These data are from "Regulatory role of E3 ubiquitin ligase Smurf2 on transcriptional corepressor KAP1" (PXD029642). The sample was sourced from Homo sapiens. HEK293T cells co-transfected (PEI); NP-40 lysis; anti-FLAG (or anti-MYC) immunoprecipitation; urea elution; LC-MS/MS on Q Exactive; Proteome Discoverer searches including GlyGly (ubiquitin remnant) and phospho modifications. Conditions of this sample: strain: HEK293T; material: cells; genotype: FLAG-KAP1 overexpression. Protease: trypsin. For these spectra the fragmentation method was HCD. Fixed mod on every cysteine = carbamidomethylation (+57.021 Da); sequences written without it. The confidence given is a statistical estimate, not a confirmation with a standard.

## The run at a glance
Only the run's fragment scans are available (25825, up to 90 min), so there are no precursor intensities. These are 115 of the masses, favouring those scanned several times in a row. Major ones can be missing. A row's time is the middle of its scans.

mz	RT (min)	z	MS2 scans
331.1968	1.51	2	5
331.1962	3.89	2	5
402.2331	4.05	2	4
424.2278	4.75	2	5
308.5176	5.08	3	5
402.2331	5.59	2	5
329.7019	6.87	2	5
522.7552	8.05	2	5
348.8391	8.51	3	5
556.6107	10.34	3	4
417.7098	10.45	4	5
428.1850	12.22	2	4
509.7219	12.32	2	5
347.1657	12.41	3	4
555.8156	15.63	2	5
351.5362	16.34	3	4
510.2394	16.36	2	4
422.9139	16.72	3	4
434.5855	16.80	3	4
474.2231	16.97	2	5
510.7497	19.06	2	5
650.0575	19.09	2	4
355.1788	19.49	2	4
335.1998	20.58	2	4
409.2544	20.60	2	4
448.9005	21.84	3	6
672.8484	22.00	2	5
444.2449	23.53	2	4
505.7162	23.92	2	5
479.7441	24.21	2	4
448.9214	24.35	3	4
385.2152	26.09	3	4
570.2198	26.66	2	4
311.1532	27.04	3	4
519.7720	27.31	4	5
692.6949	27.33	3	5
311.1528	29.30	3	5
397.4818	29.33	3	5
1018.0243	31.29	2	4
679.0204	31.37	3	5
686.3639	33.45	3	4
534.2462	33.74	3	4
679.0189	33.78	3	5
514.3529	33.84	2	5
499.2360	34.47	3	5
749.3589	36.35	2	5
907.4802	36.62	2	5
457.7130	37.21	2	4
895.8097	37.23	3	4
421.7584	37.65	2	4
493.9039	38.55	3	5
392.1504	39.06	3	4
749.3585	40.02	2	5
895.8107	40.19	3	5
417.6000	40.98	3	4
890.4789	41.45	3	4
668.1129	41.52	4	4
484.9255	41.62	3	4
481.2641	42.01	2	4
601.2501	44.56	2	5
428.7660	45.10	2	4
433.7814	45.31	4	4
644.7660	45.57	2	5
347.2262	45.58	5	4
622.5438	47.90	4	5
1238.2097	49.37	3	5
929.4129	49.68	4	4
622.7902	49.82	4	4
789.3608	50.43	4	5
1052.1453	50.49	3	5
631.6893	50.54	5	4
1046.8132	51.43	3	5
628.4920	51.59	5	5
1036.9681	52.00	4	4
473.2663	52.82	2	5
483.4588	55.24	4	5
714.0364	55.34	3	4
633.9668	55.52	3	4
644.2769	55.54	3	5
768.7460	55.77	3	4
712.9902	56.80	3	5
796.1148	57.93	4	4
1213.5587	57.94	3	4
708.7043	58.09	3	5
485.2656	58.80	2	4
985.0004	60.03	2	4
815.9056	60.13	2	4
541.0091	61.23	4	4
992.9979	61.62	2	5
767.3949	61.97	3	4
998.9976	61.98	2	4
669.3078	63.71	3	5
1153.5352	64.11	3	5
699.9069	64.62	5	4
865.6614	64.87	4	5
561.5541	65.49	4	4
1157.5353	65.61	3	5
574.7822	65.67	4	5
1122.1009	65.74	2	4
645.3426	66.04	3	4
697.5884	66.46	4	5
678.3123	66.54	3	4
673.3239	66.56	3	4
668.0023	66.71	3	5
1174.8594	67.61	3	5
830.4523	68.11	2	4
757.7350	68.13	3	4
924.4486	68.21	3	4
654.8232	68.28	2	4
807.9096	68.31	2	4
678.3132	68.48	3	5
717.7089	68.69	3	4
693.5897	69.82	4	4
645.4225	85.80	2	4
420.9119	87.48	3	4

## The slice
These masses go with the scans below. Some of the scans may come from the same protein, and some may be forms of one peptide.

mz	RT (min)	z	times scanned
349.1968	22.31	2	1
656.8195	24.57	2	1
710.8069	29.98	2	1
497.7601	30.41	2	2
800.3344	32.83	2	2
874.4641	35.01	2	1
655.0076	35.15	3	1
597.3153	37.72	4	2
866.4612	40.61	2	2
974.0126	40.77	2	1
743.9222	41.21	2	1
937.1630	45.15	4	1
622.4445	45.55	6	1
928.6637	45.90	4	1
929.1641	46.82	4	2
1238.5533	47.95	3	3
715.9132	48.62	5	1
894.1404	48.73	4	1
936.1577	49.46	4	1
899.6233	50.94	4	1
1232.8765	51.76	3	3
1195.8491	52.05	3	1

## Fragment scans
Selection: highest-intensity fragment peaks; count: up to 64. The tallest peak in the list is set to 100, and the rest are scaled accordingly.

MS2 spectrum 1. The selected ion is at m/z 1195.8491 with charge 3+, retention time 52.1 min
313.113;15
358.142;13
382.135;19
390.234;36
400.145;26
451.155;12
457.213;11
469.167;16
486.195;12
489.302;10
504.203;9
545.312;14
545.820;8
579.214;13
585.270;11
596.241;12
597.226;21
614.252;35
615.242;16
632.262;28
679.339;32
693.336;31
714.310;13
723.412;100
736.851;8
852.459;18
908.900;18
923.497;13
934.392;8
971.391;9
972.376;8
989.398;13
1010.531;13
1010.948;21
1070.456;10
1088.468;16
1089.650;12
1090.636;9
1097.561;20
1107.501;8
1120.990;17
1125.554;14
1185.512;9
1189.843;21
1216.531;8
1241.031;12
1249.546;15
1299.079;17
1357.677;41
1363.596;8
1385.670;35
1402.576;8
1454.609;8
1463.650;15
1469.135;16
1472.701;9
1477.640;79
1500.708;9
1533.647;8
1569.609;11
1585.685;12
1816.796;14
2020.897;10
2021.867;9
Explained peaks: 390.23 y(4) | 489.30 y(5) | 723.41 y(7) | 852.46 y(8) | 923.50 y(9) | 1010.53 y(10) | 1097.56 y(11) | 1357.68 y(13) | 679.34 y(13)++ | 1472.70 y(14) | 736.85 y(14)++ | 1816.80 y(18) | 908.90 y(18)++ | 2020.90 y(20) | 1010.95 y(20)++ | 1120.99 y(22)++ | 1185.51 y(23)++ | 1249.55 y(24)++ | 1299.08 y(25)++ | 1363.60 y(26)++ | 1477.64 y(28)++ | 504.20 b(6) | 632.26 b(7) | 989.40 b(10) | 1088.47 b(11) | 1216.53 b(12) | 1402.58 b(14) | 1241.03 y(24)-NH3++ | 1469.14 y(28)-NH3++ | 313.11 b(4)-NH3 | 400.15 b(5)-NH3 | 486.20 b(6)-H2O | 614.25 b(7)-H2O | 615.24 b(7)-NH3 | 971.39 b(10)-H2O | 972.38 b(10)-NH3 | 1070.46 b(11)-H2O | 1189.84 parent-H2O+++ | 358.14 PME internal | 457.21 PMEV internal | 585.27 PMEVQ internal | 714.31 PMEVQE internal
Interpretation: QGSGSSQPMEVQEGYGFGS(fo)GDDPYSSAEPHVSGVK, 35%; alternatively QGSGSSQPMEVQEGYGFGSGDDPYS(fo)SAEPHVSGVK, 30%
Too few site-determining ions to place the modification firmly.

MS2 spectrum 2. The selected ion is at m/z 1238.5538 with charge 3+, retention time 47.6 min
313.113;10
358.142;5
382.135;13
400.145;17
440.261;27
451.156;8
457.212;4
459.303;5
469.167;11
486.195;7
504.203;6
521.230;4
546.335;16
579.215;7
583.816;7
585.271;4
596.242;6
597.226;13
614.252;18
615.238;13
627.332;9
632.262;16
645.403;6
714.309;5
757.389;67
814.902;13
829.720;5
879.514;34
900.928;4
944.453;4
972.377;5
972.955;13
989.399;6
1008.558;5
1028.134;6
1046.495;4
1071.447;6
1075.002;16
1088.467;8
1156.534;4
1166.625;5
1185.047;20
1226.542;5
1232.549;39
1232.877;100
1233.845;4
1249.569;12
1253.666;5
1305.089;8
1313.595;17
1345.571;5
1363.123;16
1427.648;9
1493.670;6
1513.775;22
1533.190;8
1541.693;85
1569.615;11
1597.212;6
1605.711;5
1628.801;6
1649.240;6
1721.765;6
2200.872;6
Explained peaks: 459.30 y(4) | 546.34 y(5) | 645.40 y(6) | 879.51 y(8) | 440.26 y(8)++ | 1008.56 y(9) | 1166.63 y(11) | 583.82 y(11)++ | 1253.67 y(12) | 627.33 y(12)++ | 1513.78 y(14) | 757.39 y(14)++ | 1628.80 y(15) | 814.90 y(15)++ | 900.93 y(17)++ | 944.45 y(18)++ | 972.96 y(19)++ | 1046.50 y(20)++ | 1075.00 y(21)++ | 1156.53 y(22)++ | 1185.05 y(23)++ | 1249.57 y(24)++ | 1313.60 y(25)++ | 1363.12 y(26)++ | 1427.65 y(27)++ | 1541.69 y(29)++ | 1605.71 y(30)++ | 1649.24 y(31)++ | 504.20 b(6) | 632.26 b(7) | 989.40 b(10) | 1088.47 b(11) | 1345.57 b(13) | 2200.87 b(22) | 1305.09 y(25)-NH3++ | 1533.19 y(29)-NH3++ | 1597.21 y(30)-NH3++ | 313.11 b(4)-NH3 | 400.15 b(5)-NH3 | 486.20 b(6)-H2O | 614.25 b(7)-H2O | 615.24 b(7)-NH3 | 972.38 b(10)-NH3 | 1071.45 b(11)-NH3 | 1232.55 parent-H2O+++ | 1232.88 parent-NH3+++ | 358.14 PME internal | 457.21 PMEV internal | 585.27 PMEVQ internal | 714.31 PMEVQE internal
Interpretation: QGSGSSQPMEVQEGYGFGSGDDPYSSAEPHVSGVKR, 99%

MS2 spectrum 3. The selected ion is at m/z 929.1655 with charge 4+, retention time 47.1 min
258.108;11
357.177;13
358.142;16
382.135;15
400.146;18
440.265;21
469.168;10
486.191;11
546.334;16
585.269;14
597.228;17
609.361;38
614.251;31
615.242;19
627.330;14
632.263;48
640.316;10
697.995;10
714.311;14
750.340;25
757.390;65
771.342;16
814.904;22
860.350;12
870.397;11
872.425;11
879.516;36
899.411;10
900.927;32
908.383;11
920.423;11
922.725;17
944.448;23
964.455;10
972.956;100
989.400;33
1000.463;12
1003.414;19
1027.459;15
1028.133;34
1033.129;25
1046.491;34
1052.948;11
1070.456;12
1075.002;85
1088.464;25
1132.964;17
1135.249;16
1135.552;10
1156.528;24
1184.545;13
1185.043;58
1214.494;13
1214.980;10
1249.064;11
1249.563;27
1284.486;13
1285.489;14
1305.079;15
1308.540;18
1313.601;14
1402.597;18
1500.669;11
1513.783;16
Same neutral mass as scan 2, in a different charge state. The peaks in common include scan 2's y(18)++, y(19)++, y(20)++, y(21)++, y(22)++, y(23)++, y(24)++ and y(25)++.
Explained peaks: 546.33 y(5) | 879.52 y(8) | 440.27 y(8)++ | 627.33 y(12)++ | 1513.78 y(14) | 757.39 y(14)++ | 814.90 y(15)++ | 872.43 y(16)++ | 900.93 y(17)++ | 944.45 y(18)++ | 972.96 y(19)++ | 1046.49 y(20)++ | 698.00 y(20)+++ | 1075.00 y(21)++ | 1156.53 y(22)++ | 1185.04 y(23)++ | 1249.56 y(24)++ | 1313.60 y(25)++ | 1028.13 y(29)+++ | 632.26 b(7) | 860.35 b(9) | 989.40 b(10) | 1088.46 b(11) | 1402.60 b(14) | 964.46 y(19)-NH3++ | 1305.08 y(25)-NH3++ | 400.15 b(5)-NH3 | 486.19 b(6)-H2O | 614.25 b(7)-H2O | 615.24 b(7)-NH3 | 1070.46 b(11)-H2O | 258.11 QE internal | 357.18 EVQ internal | 358.14 PME internal | 585.27 PMEVQ internal | 714.31 PMEVQE internal
Interpretation: QGSGSSQPMEVQEGYGFGSGDDPYSSAEPHVSGVKR, 99%

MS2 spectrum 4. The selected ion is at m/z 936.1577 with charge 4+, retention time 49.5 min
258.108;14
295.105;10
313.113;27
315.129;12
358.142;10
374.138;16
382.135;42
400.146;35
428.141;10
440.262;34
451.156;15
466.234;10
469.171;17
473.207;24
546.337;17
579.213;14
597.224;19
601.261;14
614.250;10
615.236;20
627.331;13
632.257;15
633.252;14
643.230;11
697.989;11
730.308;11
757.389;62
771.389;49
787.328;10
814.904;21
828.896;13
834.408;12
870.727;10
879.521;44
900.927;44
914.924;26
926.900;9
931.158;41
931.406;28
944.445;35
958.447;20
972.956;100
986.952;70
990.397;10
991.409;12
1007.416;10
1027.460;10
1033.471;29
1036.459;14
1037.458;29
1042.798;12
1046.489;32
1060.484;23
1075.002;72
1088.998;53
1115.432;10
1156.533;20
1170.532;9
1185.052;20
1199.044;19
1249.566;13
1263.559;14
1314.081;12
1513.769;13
Explained peaks: 546.34 y(5) | 879.52 y(8) | 440.26 y(8)++ | 627.33 y(12)++ | 1513.77 y(14) | 757.39 y(14)++ | 814.90 y(15)++ | 900.93 y(17)++ | 958.45 y(18)++ | 986.95 y(19)++ | 1060.48 y(20)++ | 1089.00 y(21)++ | 1170.53 y(22)++ | 1199.04 y(23)++ | 1263.56 y(24)++ | 1037.46 y(29)+++ | 632.26 b(7) | 313.11 b(4)-NH3 | 400.15 b(5)-NH3 | 614.25 b(7)-H2O | 615.24 b(7)-NH3 | 258.11 QE internal | 315.13 QEG internal | 358.14 PME internal
Interpretation: QGSGSSQPMEVQEGYGFGS(fo)GDDPYSSAEPHVSGVKR, 25%

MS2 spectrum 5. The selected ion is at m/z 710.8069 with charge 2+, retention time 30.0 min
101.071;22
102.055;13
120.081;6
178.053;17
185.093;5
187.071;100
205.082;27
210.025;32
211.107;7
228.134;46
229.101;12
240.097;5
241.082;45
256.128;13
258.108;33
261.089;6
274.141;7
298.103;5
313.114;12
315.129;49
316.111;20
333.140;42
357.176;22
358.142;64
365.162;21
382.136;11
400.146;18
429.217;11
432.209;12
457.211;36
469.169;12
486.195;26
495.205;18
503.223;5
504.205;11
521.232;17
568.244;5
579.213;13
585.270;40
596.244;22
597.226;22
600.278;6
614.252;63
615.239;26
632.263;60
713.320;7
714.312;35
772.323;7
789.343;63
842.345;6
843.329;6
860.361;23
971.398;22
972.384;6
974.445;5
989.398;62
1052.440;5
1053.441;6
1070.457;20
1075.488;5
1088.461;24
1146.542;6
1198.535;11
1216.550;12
Compared with scan 3, this peptide measures about 2293.03 Da lighter. The peaks in common include that scan's b(7), b(9), b(10) and b(11).
Explained peaks: 205.08 y(2) | 333.14 y(3) | 432.21 y(4) | 789.34 y(7) | 504.21 b(6) | 632.26 b(7) | 860.36 b(9) | 989.40 b(10) | 1088.46 b(11) | 187.07 y(2)-H2O | 315.13 y(3)-H2O | 316.11 y(3)-NH3 | 772.32 y(7)-NH3 | 313.11 b(4)-NH3 | 400.15 b(5)-NH3 | 486.20 b(6)-H2O | 614.25 b(7)-H2O | 615.24 b(7)-NH3 | 842.35 b(9)-H2O | 843.33 b(9)-NH3 | 1070.46 b(11)-H2O | 101.07 a(1) | 228.13 VQ internal | 229.10 PM internal | 240.10 QE-H2O internal | 258.11 QE internal | 261.09 ME internal | 357.18 EVQ internal | 358.14 PME internal | 457.21 PMEV internal | 585.27 PMEVQ internal | 714.31 PMEVQE internal | 102.06 E immonium
Interpretation: QGSGSSQPMEVQEG, 90%

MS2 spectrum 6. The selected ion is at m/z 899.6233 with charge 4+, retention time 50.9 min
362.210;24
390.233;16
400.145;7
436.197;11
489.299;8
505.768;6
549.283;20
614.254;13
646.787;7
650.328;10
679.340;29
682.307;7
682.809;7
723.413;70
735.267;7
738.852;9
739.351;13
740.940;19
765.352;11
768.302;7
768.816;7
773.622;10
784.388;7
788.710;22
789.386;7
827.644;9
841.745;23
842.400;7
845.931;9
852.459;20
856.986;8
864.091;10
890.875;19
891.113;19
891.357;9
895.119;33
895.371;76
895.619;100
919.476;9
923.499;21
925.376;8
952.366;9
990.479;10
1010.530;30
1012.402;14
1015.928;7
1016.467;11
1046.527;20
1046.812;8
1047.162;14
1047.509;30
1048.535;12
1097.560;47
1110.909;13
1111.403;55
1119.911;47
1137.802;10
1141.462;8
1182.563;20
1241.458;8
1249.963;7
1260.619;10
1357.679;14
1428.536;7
Explained peaks: 390.23 y(4) | 489.30 y(5) | 723.41 y(7) | 362.21 y(7)++ | 852.46 y(8) | 923.50 y(9) | 1010.53 y(10) | 505.77 y(10)++ | 1097.56 y(11) | 549.28 y(11)++ | 1260.62 y(12) | 1357.68 y(13) | 679.34 y(13)++ | 400.15 b(5)-NH3 | 614.25 b(7)-H2O | 895.12 parent-H2O++++ | 895.37 parent-NH3++++ | 895.62 parent-NH3++++ M+1
Interpretation: QGSGSSQPMEVQEGYGFGSGDDPYSSAEPHVSGVK and a calcium ion in place of two protons (+37.947 Da), position not fixed by the fragments, 40%

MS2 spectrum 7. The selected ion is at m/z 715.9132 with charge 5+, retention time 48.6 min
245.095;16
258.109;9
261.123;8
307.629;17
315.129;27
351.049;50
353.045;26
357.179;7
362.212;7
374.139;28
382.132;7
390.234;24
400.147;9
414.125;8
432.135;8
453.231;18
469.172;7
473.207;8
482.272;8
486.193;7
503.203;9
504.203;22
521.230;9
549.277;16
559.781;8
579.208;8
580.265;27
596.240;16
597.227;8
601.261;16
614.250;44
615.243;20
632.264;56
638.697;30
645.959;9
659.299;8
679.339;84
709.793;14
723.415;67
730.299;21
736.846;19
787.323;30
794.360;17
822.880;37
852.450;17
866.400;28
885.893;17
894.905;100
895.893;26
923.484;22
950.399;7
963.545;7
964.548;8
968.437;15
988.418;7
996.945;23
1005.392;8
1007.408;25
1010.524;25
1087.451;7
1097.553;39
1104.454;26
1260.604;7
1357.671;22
Explained peaks: 390.23 y(4) | 723.42 y(7) | 362.21 y(7)++ | 852.45 y(8) | 923.48 y(9) | 1010.52 y(10) | 1097.55 y(11) | 549.28 y(11)++ | 1260.60 y(12) | 1357.67 y(13) | 679.34 y(13)++ | 453.23 y(13)+++ | 736.85 y(14)++ | 794.36 y(15)++ | 822.88 y(16)++ | 866.40 y(17)++ | 894.91 y(18)++ | 968.44 y(19)++ | 645.96 y(19)+++ | 996.95 y(20)++ | 504.20 b(6) | 632.26 b(7) | 1005.39 b(10) | 1104.45 b(11) | 885.89 y(18)-H2O++ | 988.42 y(20)-NH3++ | 400.15 b(5)-NH3 | 486.19 b(6)-H2O | 614.25 b(7)-H2O | 615.24 b(7)-NH3 | 1087.45 b(11)-NH3 | 245.10 PM(ox) internal | 258.11 QE internal | 261.12 PY internal | 315.13 QEG internal | 374.14 PM(ox)E internal | 473.21 PM(ox)EV internal | 601.26 PM(ox)EVQ internal
Interpretation: QGSGSSQPM(ox)EVQEGYGFGSGDDPYSSAEPHVSGVK isolated at M+2, 90%; alternatively QGSGSSQP(ox)MEVQEGYGFGSGDDPYSSAEPHVSGVK isolated at M+2, 5%
Too few site-determining ions to place the modification firmly.

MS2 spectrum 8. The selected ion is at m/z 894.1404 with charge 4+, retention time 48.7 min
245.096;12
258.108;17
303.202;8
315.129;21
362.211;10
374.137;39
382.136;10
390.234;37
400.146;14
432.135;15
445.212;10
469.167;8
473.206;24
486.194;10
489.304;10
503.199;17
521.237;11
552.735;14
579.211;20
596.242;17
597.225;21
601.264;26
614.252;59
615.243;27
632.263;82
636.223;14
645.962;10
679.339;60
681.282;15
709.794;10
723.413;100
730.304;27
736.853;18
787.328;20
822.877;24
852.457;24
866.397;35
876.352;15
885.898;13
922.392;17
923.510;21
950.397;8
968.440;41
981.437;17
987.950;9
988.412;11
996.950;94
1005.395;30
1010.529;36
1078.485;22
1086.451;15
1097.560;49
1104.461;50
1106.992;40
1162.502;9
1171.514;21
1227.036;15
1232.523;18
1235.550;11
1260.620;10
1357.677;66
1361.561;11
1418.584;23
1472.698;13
Explained peaks: 303.20 y(3) | 390.23 y(4) | 489.30 y(5) | 723.41 y(7) | 362.21 y(7)++ | 852.46 y(8) | 1010.53 y(10) | 1097.56 y(11) | 1260.62 y(12) | 1357.68 y(13) | 679.34 y(13)++ | 1472.70 y(14) | 736.85 y(14)++ | 822.88 y(16)++ | 866.40 y(17)++ | 968.44 y(19)++ | 645.96 y(19)+++ | 996.95 y(20)++ | 1078.49 y(21)++ | 1106.99 y(22)++ | 1171.51 y(23)++ | 1235.55 y(24)++ | 981.44 y(28)+++ | 632.26 b(7) | 876.35 b(9) | 1005.40 b(10) | 1104.46 b(11) | 1232.52 b(12) | 1361.56 b(13) | 1418.58 b(14) | 885.90 y(18)-H2O++ | 987.95 y(20)-H2O++ | 1162.50 y(23)-H2O++ | 1227.04 y(24)-NH3++ | 400.15 b(5)-NH3 | 486.19 b(6)-H2O | 614.25 b(7)-H2O | 615.24 b(7)-NH3 | 1086.45 b(11)-H2O | 245.10 PM(ox) internal | 258.11 QE internal | 315.13 QEG internal | 374.14 PM(ox)E internal | 473.21 PM(ox)EV internal | 601.26 PM(ox)EVQ internal | 730.30 PM(ox)EVQE internal
Interpretation: QGSGSSQPM(ox)EVQEGYGFGSGDDPYSSAEPHVSGVK, 99%

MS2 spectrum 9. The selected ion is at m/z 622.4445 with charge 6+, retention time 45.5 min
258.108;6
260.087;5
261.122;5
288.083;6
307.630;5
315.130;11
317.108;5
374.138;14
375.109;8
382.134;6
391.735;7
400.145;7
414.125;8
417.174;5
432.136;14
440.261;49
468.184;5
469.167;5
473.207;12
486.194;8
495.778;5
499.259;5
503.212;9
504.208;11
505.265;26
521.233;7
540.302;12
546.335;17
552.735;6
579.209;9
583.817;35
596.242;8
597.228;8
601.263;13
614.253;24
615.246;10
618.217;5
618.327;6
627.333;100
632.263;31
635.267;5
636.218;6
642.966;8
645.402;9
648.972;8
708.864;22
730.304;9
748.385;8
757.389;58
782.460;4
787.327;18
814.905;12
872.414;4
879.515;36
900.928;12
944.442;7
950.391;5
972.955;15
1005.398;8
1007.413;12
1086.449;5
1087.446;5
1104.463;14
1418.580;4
Compared with scan 2, the neutral mass is about 15.98 Da heavier. The peaks in common include that scan's y(8)++, y(11)++, y(12)++, y(14)++, y(15)++, y(17)++, y(18)++ and y(19)++. Shifted by that mass: scan 2's b(10) to 1005.40, b(11) to 1104.46.
Explained peaks: 546.34 y(5) | 645.40 y(6) | 782.46 y(7) | 391.74 y(7)++ | 879.52 y(8) | 440.26 y(8)++ | 540.30 y(10)++ | 583.82 y(11)++ | 627.33 y(12)++ | 708.86 y(13)++ | 757.39 y(14)++ | 505.27 y(14)+++ | 814.91 y(15)++ | 872.41 y(16)++ | 900.93 y(17)++ | 944.44 y(18)++ | 972.96 y(19)++ | 648.97 y(19)+++ | 417.17 b(5) | 504.21 b(6) | 632.26 b(7) | 1005.40 b(10) | 1104.46 b(11) | 1418.58 b(14) | 495.78 y(9)-H2O++ | 618.33 y(12)-H2O++ | 748.39 y(14)-H2O++ | 400.15 b(5)-NH3 | 486.19 b(6)-H2O | 614.25 b(7)-H2O | 1086.45 b(11)-H2O | 258.11 QE internal | 260.09 SGD internal | 261.12 PY internal | 288.08 GDD internal | 315.13 QEG internal | 317.11 GSGD internal | 374.14 PM(ox)E internal | 473.21 PM(ox)EV internal | 601.26 PM(ox)EVQ internal | 635.27 PYSSAE internal | 730.30 PM(ox)EVQE internal | 1087.45 b(11)-H2O M+1
Interpretation: QGSGSSQPM(ox)EVQEGYGFGSGDDPYSSAEPHVSGVKR, 99%

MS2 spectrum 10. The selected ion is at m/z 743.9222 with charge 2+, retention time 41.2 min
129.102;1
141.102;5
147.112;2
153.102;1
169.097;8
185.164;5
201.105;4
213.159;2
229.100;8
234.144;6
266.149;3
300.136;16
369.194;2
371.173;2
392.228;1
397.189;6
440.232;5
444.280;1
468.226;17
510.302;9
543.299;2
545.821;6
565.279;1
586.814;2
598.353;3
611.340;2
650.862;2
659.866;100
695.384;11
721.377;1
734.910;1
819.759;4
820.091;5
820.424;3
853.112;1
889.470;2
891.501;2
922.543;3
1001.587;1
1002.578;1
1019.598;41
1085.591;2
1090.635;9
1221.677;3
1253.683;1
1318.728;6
Explained peaks: 147.11 y(1) | 234.14 y(2) | 444.28 y(4) | 598.35 y(6) | 922.54 y(9) | 1019.60 y(10) | 510.30 y(10)++ | 1090.64 y(11) | 545.82 y(11)++ | 1221.68 y(12) | 611.34 y(12)++ | 1318.73 y(13) | 659.87 y(13)++ | 695.38 y(14)++ | 169.10 b(2) | 266.15 b(3) | 397.19 b(4) | 468.23 b(5) | 565.28 b(6) | 889.47 b(9) | 1253.68 b(13) | 129.10 y(1)-H2O | 1001.59 y(10)-H2O | 1002.58 y(10)-NH3 | 650.86 y(13)-H2O++ | 141.10 a(2) | 369.19 a(4) | 440.23 a(5) | 734.91 parent-H2O++ | 201.11 PM-CO internal | 229.10 PM internal | 300.14 APM internal | 371.17 APMA internal
Interpretation: PAPMAPPRAPGPLSK, 90%

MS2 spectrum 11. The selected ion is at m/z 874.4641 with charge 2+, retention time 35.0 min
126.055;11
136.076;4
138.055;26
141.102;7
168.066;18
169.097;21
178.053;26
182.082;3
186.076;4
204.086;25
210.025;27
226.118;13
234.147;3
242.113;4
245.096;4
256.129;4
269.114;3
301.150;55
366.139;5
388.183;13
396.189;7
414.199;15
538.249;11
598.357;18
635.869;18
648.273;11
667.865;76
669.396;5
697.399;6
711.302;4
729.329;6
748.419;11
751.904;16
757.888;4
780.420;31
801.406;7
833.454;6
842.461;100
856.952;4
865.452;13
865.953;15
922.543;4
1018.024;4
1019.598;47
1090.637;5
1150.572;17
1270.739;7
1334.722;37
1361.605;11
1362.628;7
Compared with scan 10, the neutral mass is about 261.08 Da heavier. The peaks in common include scan 10's y(2), y(6), y(9), y(10) and y(11). Shifted by that mass: scan 10's b(9) to 1150.57 (b(12) here).
Explained peaks: 234.15 y(2) | 598.36 y(6) | 669.40 y(7) | 922.54 y(9) | 1019.60 y(10) | 1090.64 y(11) | 1334.72 y(13) | 667.87 y(13)++ | 751.90 y(15)++ | 780.42 y(16)++ | 414.20 b(5) | 729.33 b(8) | 1150.57 b(12) | 757.89 b(16)++ | 801.41 b(17)++ | 635.87 y(13)-CH4SO++ | 748.42 y(16)-CH4SO++ | 396.19 b(5)-H2O | 711.30 b(8)-H2O | 842.46 parent-CH4SO++ | 865.45 parent-H2O++ | 865.95 parent-NH3++ | 141.10 PA-CO internal | 169.10 PA internal | 226.12 GPA internal | 245.10 PM(ox) internal | 256.13 TGP internal
Interpretation: STGPAPM(ox)APPRAPGPLSK, 95%; alternatively STGPAP(ox)MAPPRAPGPLSK, 5%
Too few site-determining ions to place the modification firmly.

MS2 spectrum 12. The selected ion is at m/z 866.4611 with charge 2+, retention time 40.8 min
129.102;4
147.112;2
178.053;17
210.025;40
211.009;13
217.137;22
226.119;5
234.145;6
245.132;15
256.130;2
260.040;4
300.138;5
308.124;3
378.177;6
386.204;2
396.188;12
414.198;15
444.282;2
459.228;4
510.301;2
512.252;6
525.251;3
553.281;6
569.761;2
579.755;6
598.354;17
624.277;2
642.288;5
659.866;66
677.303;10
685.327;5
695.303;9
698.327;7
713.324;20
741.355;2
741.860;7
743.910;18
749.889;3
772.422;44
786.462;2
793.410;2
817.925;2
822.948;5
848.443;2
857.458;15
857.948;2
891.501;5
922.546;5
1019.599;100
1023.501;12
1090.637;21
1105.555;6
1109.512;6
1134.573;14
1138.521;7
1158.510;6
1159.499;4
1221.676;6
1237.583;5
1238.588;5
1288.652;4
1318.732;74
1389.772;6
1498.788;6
Relative to scan 11, the neutral mass is about 16.01 Da lighter. Shared peaks include that scan's b(5), y(2), y(6), y(9), y(10) and y(11). Shifted by that mass, divided by the ion's charge: that scan's b(8) to 713.32, b(12) to 1134.57, b(16)++ to 749.89, b(17)++ to 793.41, y(13) to 1318.73.
Explained peaks: 147.11 y(1) | 234.15 y(2) | 444.28 y(4) | 598.35 y(6) | 922.55 y(9) | 1019.60 y(10) | 510.30 y(10)++ | 1090.64 y(11) | 1221.68 y(12) | 1318.73 y(13) | 659.87 y(13)++ | 1389.77 y(14) | 743.91 y(15)++ | 772.42 y(16)++ | 822.95 y(17)++ | 414.20 b(5) | 642.29 b(7) | 713.32 b(8) | 1134.57 b(12) | 1288.65 b(14) | 1498.79 b(16) | 749.89 b(16)++ | 793.41 b(17)++ | 129.10 y(1)-H2O | 396.19 b(5)-H2O | 624.28 b(7)-H2O | 386.20 a(5) | 857.46 parent-H2O++ | 857.95 parent-NH3++ | 226.12 GPA internal | 256.13 TGP internal | 300.14 APM internal
Interpretation: STGPAPMAPPRAPGPLSK, 99%

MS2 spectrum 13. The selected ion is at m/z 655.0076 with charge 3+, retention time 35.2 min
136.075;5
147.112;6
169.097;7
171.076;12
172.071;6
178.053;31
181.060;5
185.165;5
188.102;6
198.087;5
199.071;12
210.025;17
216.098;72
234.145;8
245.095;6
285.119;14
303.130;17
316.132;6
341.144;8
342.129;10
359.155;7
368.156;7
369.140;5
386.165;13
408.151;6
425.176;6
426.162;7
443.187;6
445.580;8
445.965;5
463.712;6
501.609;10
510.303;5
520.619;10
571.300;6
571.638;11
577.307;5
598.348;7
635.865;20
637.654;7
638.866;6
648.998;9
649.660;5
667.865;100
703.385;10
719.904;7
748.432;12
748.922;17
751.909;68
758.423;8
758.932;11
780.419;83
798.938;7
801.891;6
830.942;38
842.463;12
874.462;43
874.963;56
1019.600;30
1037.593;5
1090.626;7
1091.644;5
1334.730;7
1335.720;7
Against scan 11, this peptide measures about 215.09 Da heavier. The peaks in common include that scan's y(2), y(6), y(10), y(11), y(13), y(13)++, y(15)++ and y(16)++.
Explained peaks: 147.11 y(1) | 234.15 y(2) | 598.35 y(6) | 1019.60 y(10) | 510.30 y(10)++ | 1090.63 y(11) | 1334.73 y(13) | 667.87 y(13)++ | 703.39 y(14)++ | 751.91 y(15)++ | 780.42 y(16)++ | 830.94 y(17)++ | 874.46 y(18)++ | 216.10 b(2) | 303.13 b(3) | 635.87 y(13)-CH4SO++ | 842.46 y(18)-CH4SO++ | 198.09 b(2)-H2O | 199.07 b(2)-NH3 | 285.12 b(3)-H2O | 386.17 b(4)-H2O | 443.19 b(5)-H2O | 188.10 a(2) | 649.00 parent-H2O+++ | 169.10 PA internal | 245.10 PM(ox) internal | 316.13 APM(ox) internal | 874.96 y(18)++ M+1
Interpretation: TNSTGPAPM(ox)APPRAPGPLSK, 95%

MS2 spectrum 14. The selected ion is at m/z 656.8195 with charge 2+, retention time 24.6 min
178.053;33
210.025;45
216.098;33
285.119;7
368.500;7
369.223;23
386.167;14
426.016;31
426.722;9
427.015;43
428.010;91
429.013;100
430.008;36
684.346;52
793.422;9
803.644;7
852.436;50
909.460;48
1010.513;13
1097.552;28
Compared with scan 13, this peptide measures about 650.38 Da lighter. Recurring here: that scan's b(2). Moved by the same mass, divided by the ion's charge: scan 13's y(10) to 369.22 (y(3) here), y(13) to 684.35 (y(6) here), y(15)++ to 426.72 (y(8)++ here).
Explained peaks: 369.22 y(3) | 684.35 y(6) | 852.44 y(8) | 426.72 y(8)++ | 909.46 y(9) | 1010.51 y(10) | 216.10 b(2) | 285.12 b(3)-H2O | 386.17 b(4)-H2O
Interpretation: TNSTGPAPM(ox)APPR, 90%; alternatively TNSTGPAP(ox)MAPPR, 5%
Too few site-determining ions to place the modification firmly.

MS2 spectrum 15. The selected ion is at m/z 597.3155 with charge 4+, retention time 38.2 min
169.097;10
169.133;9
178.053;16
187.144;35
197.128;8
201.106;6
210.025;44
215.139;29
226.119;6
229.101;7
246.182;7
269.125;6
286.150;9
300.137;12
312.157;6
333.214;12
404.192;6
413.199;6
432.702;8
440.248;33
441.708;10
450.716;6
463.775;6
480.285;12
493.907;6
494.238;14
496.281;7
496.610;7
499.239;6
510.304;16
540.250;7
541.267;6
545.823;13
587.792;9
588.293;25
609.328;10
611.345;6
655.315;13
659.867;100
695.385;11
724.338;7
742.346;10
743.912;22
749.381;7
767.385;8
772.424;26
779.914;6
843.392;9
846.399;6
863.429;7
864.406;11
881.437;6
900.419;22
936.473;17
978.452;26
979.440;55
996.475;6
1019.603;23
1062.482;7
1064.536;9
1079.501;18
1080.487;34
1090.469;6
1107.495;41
Relative to scan 12, this peptide measures about 654.33 Da heavier. Shared peaks include scan 12's y(10), y(10)++, y(13)++, y(15)++ and y(16)++.
Explained peaks: 1019.60 y(10) | 510.30 y(10)++ | 545.82 y(11)++ | 611.35 y(12)++ | 659.87 y(13)++ | 440.25 y(13)+++ | 695.39 y(14)++ | 743.91 y(15)++ | 496.28 y(15)+++ | 772.42 y(16)++ | 286.15 b(2) | 541.27 b(5) | 655.32 b(6) | 742.35 b(7) | 843.39 b(8) | 900.42 b(9) | 450.72 b(9)++ | 499.24 b(10)++ | 269.13 b(2)-NH3 | 724.34 b(7)-H2O | 413.20 b(8)-H2O++ | 441.71 b(9)-H2O++ | 169.10 PA internal | 201.11 PM-CO internal | 226.12 GPA internal | 229.10 PM internal | 300.14 APM internal
Interpretation: ERPGTNSTGPAPMAPPRAPGPLSK, 90%

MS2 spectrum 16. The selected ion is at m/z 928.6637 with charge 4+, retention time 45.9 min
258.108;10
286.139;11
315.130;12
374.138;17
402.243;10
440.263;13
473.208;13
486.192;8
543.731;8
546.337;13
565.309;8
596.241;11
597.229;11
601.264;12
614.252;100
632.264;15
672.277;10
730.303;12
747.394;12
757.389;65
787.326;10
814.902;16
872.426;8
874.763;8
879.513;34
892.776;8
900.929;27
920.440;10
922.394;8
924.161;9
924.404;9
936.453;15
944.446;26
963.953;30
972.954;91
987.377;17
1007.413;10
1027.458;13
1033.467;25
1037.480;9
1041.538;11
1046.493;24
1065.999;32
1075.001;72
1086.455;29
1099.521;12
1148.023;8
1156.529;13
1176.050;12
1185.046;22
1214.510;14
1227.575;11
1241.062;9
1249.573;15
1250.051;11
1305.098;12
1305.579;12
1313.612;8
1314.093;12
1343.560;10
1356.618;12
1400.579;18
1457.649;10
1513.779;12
Explained peaks: 546.34 y(5) | 879.51 y(8) | 440.26 y(8)++ | 1513.78 y(14) | 757.39 y(14)++ | 814.90 y(15)++ | 872.43 y(16)++ | 900.93 y(17)++ | 944.45 y(18)++ | 972.95 y(19)++ | 1046.49 y(20)++ | 1075.00 y(21)++ | 1156.53 y(22)++ | 1185.05 y(23)++ | 1249.57 y(24)++ | 1313.61 y(25)++ | 1033.47 y(29)+++ | 486.19 b(6) | 614.25 b(7) | 987.38 b(10) | 1086.46 b(11) | 1214.51 b(12) | 1343.56 b(13) | 1400.58 b(14) | 963.95 y(19)-H2O++ | 1037.48 y(20)-H2O++ | 1066.00 y(21)-H2O++ | 1148.02 y(22)-NH3++ | 1176.05 y(23)-H2O++ | 1241.06 y(24)-NH3++ | 1305.10 y(25)-NH3++ | 596.24 b(7)-H2O | 597.23 b(7)-NH3 | 924.16 parent-H2O++++ | 924.40 parent-NH3++++ | 258.11 QE internal | 315.13 QEG internal | 374.14 PM(ox)E internal | 473.21 PM(ox)EV internal | 601.26 PM(ox)EVQ internal
Interpretation: QGS(-h2o)GSSQPM(ox)EVQEGYGFGSGDDPYSSAEPHVSGVKR, 10%; alternatively QGSGS(-h2o)SQPM(ox)EVQEGYGFGSGDDPYSSAEPHVSGVKR, 10%; alternatively QGSGSS(-h2o)QPM(ox)EVQEGYGFGSGDDPYSSAEPHVSGVKR, 10%
Too few site-determining ions to place the modification firmly.

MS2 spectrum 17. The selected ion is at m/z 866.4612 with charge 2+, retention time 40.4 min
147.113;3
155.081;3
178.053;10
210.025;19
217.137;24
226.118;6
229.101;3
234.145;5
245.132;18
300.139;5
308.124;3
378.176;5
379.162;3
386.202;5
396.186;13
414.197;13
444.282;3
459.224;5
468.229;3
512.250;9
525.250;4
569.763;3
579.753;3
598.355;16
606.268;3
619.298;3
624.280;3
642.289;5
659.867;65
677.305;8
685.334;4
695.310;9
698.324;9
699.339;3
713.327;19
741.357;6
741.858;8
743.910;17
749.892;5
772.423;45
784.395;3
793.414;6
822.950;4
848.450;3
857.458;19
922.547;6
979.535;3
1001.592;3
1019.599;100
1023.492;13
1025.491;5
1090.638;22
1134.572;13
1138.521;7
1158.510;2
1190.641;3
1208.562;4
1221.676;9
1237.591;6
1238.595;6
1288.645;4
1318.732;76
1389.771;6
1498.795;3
Same precursor as scan 12 and at about the same time. Recurring here: scan 12's y(11), y(12), y(13), y(13)++, y(14), y(15)++, y(16)++ and y(17)++.
Explained peaks: 147.11 y(1) | 234.15 y(2) | 444.28 y(4) | 598.36 y(6) | 922.55 y(9) | 1019.60 y(10) | 1090.64 y(11) | 1221.68 y(12) | 1318.73 y(13) | 659.87 y(13)++ | 1389.77 y(14) | 743.91 y(15)++ | 772.42 y(16)++ | 822.95 y(17)++ | 414.20 b(5) | 642.29 b(7) | 713.33 b(8) | 1134.57 b(12) | 1288.65 b(14) | 1498.80 b(16) | 749.89 b(16)++ | 793.41 b(17)++ | 1001.59 y(10)-H2O | 396.19 b(5)-H2O | 624.28 b(7)-H2O | 695.31 b(8)-H2O | 784.40 b(17)-H2O++ | 386.20 a(5) | 685.33 a(8) | 857.46 parent-H2O++ | 155.08 GP internal | 226.12 GPA internal | 229.10 PM internal | 300.14 APM internal | 468.23 PAPMA internal
Interpretation: STGPAPMAPPRAPGPLSK, 99%

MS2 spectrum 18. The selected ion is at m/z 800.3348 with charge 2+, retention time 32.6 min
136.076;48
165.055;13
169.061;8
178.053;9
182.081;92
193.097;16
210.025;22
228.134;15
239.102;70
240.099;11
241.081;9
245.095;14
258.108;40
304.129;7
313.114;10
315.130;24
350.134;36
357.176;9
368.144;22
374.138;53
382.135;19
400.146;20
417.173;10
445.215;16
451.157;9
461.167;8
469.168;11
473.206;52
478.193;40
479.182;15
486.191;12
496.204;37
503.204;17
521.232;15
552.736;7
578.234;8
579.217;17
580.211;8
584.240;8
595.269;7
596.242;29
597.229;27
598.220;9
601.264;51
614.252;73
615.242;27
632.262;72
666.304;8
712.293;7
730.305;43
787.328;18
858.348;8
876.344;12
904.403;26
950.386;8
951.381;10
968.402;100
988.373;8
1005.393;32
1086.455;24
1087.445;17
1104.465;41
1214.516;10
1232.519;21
Against scan 8, the neutral mass is about 1973.88 Da lighter. The peaks in common include that scan's b(7), b(9), b(10), b(11) and b(12).
Explained peaks: 182.08 y(1) | 239.10 y(2) | 368.14 y(3) | 496.20 y(4) | 595.27 y(5) | 968.40 y(8) | 417.17 b(5) | 632.26 b(7) | 876.34 b(9) | 1005.39 b(10) | 1104.47 b(11) | 1232.52 b(12) | 350.13 y(3)-H2O | 478.19 y(4)-H2O | 479.18 y(4)-NH3 | 904.40 y(8)-CH4SO | 950.39 y(8)-H2O | 951.38 y(8)-NH3 | 169.06 b(2)-NH3 | 313.11 b(4)-NH3 | 400.15 b(5)-NH3 | 486.19 b(6)-H2O | 614.25 b(7)-H2O | 615.24 b(7)-NH3 | 712.29 b(8)-NH3 | 858.35 b(9)-H2O | 988.37 b(10)-NH3 | 1086.46 b(11)-H2O | 1214.52 b(12)-H2O | 228.13 VQ internal | 240.10 QE-H2O internal | 245.10 PM(ox) internal | 258.11 QE internal | 315.13 QEG internal | 357.18 EVQ internal | 374.14 PM(ox)E internal | 473.21 PM(ox)EV internal | 601.26 PM(ox)EVQ internal | 730.31 PM(ox)EVQE internal | 136.08 Y immonium
Interpretation: QGSGSSQPM(ox)EVQEGY, 98%

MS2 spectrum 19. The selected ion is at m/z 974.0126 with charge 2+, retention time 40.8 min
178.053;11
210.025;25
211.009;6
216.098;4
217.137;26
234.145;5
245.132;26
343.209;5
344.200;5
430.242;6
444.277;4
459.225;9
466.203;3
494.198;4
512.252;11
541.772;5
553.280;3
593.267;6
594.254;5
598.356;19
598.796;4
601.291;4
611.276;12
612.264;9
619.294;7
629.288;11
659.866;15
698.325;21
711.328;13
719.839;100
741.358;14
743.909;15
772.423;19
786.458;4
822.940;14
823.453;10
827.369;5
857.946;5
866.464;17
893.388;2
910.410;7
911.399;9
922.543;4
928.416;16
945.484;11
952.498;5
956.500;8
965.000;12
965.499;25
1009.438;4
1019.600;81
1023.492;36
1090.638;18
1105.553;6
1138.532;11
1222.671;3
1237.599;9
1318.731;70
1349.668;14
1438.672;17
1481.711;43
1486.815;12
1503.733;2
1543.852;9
Against scan 13, the neutral mass is about 15.99 Da lighter. Shared peaks include that scan's b(2), y(2), y(6), y(10) and y(11). Shifted by that mass, divided by the ion's charge: that scan's y(13) to 1318.73, y(13)++ to 659.87, y(15)++ to 743.91, y(16)++ to 772.42, y(17)++ to 822.94.
Explained peaks: 234.15 y(2) | 444.28 y(4) | 598.36 y(6) | 922.54 y(9) | 1019.60 y(10) | 1090.64 y(11) | 1318.73 y(13) | 659.87 y(13)++ | 1486.82 y(15) | 743.91 y(15)++ | 1543.85 y(16) | 772.42 y(16)++ | 822.94 y(17)++ | 866.46 y(18)++ | 216.10 b(2) | 629.29 b(7) | 928.42 b(10) | 1349.67 b(14) | 1503.73 b(16) | 857.95 y(18)-NH3++ | 611.28 b(7)-H2O | 612.26 b(7)-NH3 | 910.41 b(10)-H2O | 911.40 b(10)-NH3 | 601.29 a(7) | 965.00 parent-H2O++ | 965.50 parent-NH3++
Interpretation: TNSTGPAPMAPPRAPGPLSK, 99%

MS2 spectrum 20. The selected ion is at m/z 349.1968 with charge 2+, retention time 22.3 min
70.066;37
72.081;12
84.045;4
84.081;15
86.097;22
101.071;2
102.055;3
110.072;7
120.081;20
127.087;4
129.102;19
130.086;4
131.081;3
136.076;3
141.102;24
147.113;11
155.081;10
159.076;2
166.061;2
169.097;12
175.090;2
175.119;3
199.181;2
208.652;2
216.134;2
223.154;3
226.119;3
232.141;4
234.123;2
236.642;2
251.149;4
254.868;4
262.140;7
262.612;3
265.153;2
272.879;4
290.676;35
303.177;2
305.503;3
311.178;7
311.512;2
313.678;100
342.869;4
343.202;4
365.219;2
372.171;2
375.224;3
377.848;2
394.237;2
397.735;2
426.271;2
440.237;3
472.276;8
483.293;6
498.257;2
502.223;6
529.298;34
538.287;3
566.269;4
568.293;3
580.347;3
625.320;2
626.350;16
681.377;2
Explained peaks: 147.11 y(1) | 262.14 y(2) | 375.22 y(3) | 472.28 y(4) | 236.64 y(4)++ | 529.30 y(5) | 265.15 y(5)++ | 626.35 y(6) | 313.68 y(6)++ | 169.10 b(2) | 226.12 b(3) | 129.10 y(1)-H2O | 130.09 y(1)-NH3 | 141.10 a(2) | 127.09 PG-CO internal | 155.08 PG internal | 365.22 PGPL internal | 70.07 P immonium | 84.08 K-NH3 immonium | 86.10 L/I immonium
Interpretation: APGPLS(fo)K, 90%

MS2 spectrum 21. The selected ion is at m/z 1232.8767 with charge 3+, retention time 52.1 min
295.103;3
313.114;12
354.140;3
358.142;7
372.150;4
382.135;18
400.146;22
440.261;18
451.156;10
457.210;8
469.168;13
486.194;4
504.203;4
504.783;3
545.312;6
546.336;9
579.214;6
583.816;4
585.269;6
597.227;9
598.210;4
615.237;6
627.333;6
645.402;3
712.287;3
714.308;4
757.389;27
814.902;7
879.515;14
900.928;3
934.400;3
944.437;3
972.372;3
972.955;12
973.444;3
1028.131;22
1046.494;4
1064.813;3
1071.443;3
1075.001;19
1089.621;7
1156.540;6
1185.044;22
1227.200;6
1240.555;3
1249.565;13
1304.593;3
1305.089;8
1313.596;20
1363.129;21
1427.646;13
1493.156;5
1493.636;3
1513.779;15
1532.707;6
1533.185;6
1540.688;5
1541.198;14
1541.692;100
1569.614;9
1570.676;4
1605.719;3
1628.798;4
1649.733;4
Compared with scan 3, the neutral mass is about 17.02 Da lighter. The peaks in common include scan 3's y(18)++, y(19)++, y(20)++, y(21)++, y(22)++, y(23)++, y(24)++ and y(25)++. Moved by the same mass: scan 3's b(7) to 615.24, b(10) to 972.37, b(11) to 1071.44.
Explained peaks: 546.34 y(5) | 645.40 y(6) | 879.52 y(8) | 440.26 y(8)++ | 504.78 y(9)++ | 583.82 y(11)++ | 627.33 y(12)++ | 1513.78 y(14) | 757.39 y(14)++ | 1628.80 y(15) | 814.90 y(15)++ | 900.93 y(17)++ | 944.44 y(18)++ | 972.96 y(19)++ | 1046.49 y(20)++ | 1075.00 y(21)++ | 1156.54 y(22)++ | 1185.04 y(23)++ | 1249.57 y(24)++ | 1313.60 y(25)++ | 1363.13 y(26)++ | 1427.65 y(27)++ | 1493.16 y(28)++ | 1541.69 y(29)++ | 1605.72 y(30)++ | 313.11 b(4) | 400.15 b(5) | 615.24 b(7) | 712.29 b(8) | 972.37 b(10) | 1071.44 b(11) | 1240.56 y(24)-H2O++ | 1304.59 y(25)-H2O++ | 1305.09 y(25)-NH3++ | 1533.19 y(29)-NH3++ | 295.10 b(4)-H2O | 382.14 b(5)-H2O | 469.17 b(6)-H2O | 597.23 b(7)-H2O | 598.21 b(7)-NH3 | 372.15 a(5) | 1227.20 parent-NH3+++ | 358.14 PME internal | 457.21 PMEV internal | 585.27 PMEVQ internal | 714.31 PMEVQE internal
Interpretation: (pyro)-QGSGSSQPMEVQEGYGFGSGDDPYSSAEPHVSGVKR, 99%

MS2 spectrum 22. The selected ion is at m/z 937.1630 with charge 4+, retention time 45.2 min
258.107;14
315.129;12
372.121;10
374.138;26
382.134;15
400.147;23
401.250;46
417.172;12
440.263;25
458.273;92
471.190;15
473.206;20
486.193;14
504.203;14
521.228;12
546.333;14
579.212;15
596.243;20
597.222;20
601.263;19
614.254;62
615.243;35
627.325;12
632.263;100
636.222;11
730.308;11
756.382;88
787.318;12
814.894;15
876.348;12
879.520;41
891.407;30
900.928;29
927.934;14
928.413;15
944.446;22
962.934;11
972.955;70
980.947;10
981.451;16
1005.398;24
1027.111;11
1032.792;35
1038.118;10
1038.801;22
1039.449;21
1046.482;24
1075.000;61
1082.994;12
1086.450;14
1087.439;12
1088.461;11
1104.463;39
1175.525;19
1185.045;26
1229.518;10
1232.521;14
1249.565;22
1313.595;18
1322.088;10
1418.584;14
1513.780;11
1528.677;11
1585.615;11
Explained peaks: nothing assigned
Interpretation: unassigned

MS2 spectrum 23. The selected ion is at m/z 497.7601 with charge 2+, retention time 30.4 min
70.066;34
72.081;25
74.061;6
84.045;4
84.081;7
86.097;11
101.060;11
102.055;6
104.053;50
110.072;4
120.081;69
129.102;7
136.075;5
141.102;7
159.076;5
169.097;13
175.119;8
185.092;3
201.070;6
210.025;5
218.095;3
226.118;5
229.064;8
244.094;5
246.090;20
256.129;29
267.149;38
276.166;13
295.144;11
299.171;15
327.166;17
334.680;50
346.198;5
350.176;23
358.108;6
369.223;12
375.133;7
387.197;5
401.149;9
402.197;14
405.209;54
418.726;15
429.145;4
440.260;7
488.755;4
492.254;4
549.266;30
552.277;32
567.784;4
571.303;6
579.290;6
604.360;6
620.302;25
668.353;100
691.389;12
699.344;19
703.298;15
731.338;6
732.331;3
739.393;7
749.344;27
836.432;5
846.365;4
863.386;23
Explained peaks: 175.12 y(1) | 369.22 y(3) | 440.26 y(4) | 571.30 y(5) | 668.35 y(6) | 334.68 y(6)++ | 739.39 y(7) | 418.73 y(8)++ | 159.08 b(2) | 256.13 b(3) | 327.17 b(4) | 74.06 a(1) | 299.17 a(4) | 488.76 parent-H2O++ | 226.12 GPA internal | 70.07 P immonium | 104.05 M immonium
Interpretation: TGPAPMAPPR, 99%

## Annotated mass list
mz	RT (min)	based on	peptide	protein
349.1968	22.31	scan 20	APGPLS(fo)K	TRIM28
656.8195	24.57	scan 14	TNSTGPAPM(ox)APPR (site uncertain)	TRIM28
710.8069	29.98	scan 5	QGSGSSQPMEVQEG	TRIM28
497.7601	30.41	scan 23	TGPAPMAPPR	TRIM28
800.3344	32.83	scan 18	QGSGSSQPM(ox)EVQEGY	TRIM28
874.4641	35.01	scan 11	STGPAPM(ox)APPRAPGPLSK (site uncertain)	TRIM28
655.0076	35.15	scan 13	TNSTGPAPM(ox)APPRAPGPLSK	TRIM28
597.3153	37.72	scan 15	ERPGTNSTGPAPMAPPRAPGPLSK	TRIM28
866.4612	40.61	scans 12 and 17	STGPAPMAPPRAPGPLSK	TRIM28
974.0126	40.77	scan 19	TNSTGPAPMAPPRAPGPLSK	TRIM28
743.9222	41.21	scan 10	PAPMAPPRAPGPLSK	TRIM28
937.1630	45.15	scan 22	unlabelled	-
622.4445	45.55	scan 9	QGSGSSQPM(ox)EVQEGYGFGSGDDPYSSAEPHVSGVKR	TRIM28
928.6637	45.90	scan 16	QGS(-h2o)GSSQPM(ox)EVQEGYGFGSGDDPYSSAEPHVSGVKR (only a guess)	TRIM28, if the peptide is right
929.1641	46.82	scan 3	QGSGSSQPMEVQEGYGFGSGDDPYSSAEPHVSGVKR	TRIM28
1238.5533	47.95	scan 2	QGSGSSQPMEVQEGYGFGSGDDPYSSAEPHVSGVKR	TRIM28
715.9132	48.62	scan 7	QGSGSSQPM(ox)EVQEGYGFGSGDDPYSSAEPHVSGVK isolated at M+2 (site uncertain)	TRIM28
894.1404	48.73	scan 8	QGSGSSQPM(ox)EVQEGYGFGSGDDPYSSAEPHVSGVK	TRIM28
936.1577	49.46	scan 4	QGSGSSQPMEVQEGYGFGS(fo)GDDPYSSAEPHVSGVKR (only a guess)	TRIM28, if the peptide is right
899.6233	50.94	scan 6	QGSGSSQPMEVQEGYGFGSGDDPYSSAEPHVSGVK with a calcium ion in place of two protons (+37.947 Da); the site is not settled (only a guess)	TRIM28, if the peptide is right
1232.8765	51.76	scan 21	(pyro)-QGSGSSQPMEVQEGYGFGSGDDPYSSAEPHVSGVKR	TRIM28
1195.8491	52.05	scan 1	QGSGSSQPMEVQEGYGFGS(fo)GDDPYSSAEPHVSGVK (only a guess)	TRIM28, if the peptide is right

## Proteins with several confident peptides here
- Scans 2, 3, 5, 7, 8, 9, 10, 11, 12, 13, 14, 15, 17, 18, 19, 20, 21 and 23: 11 peptides of Transcription intermediary factor 1-beta (TRIM28, Q13263). These scans cover residues 411-470 of its 835 residues. Scans 1, 4, 6 and 16 may belong here too.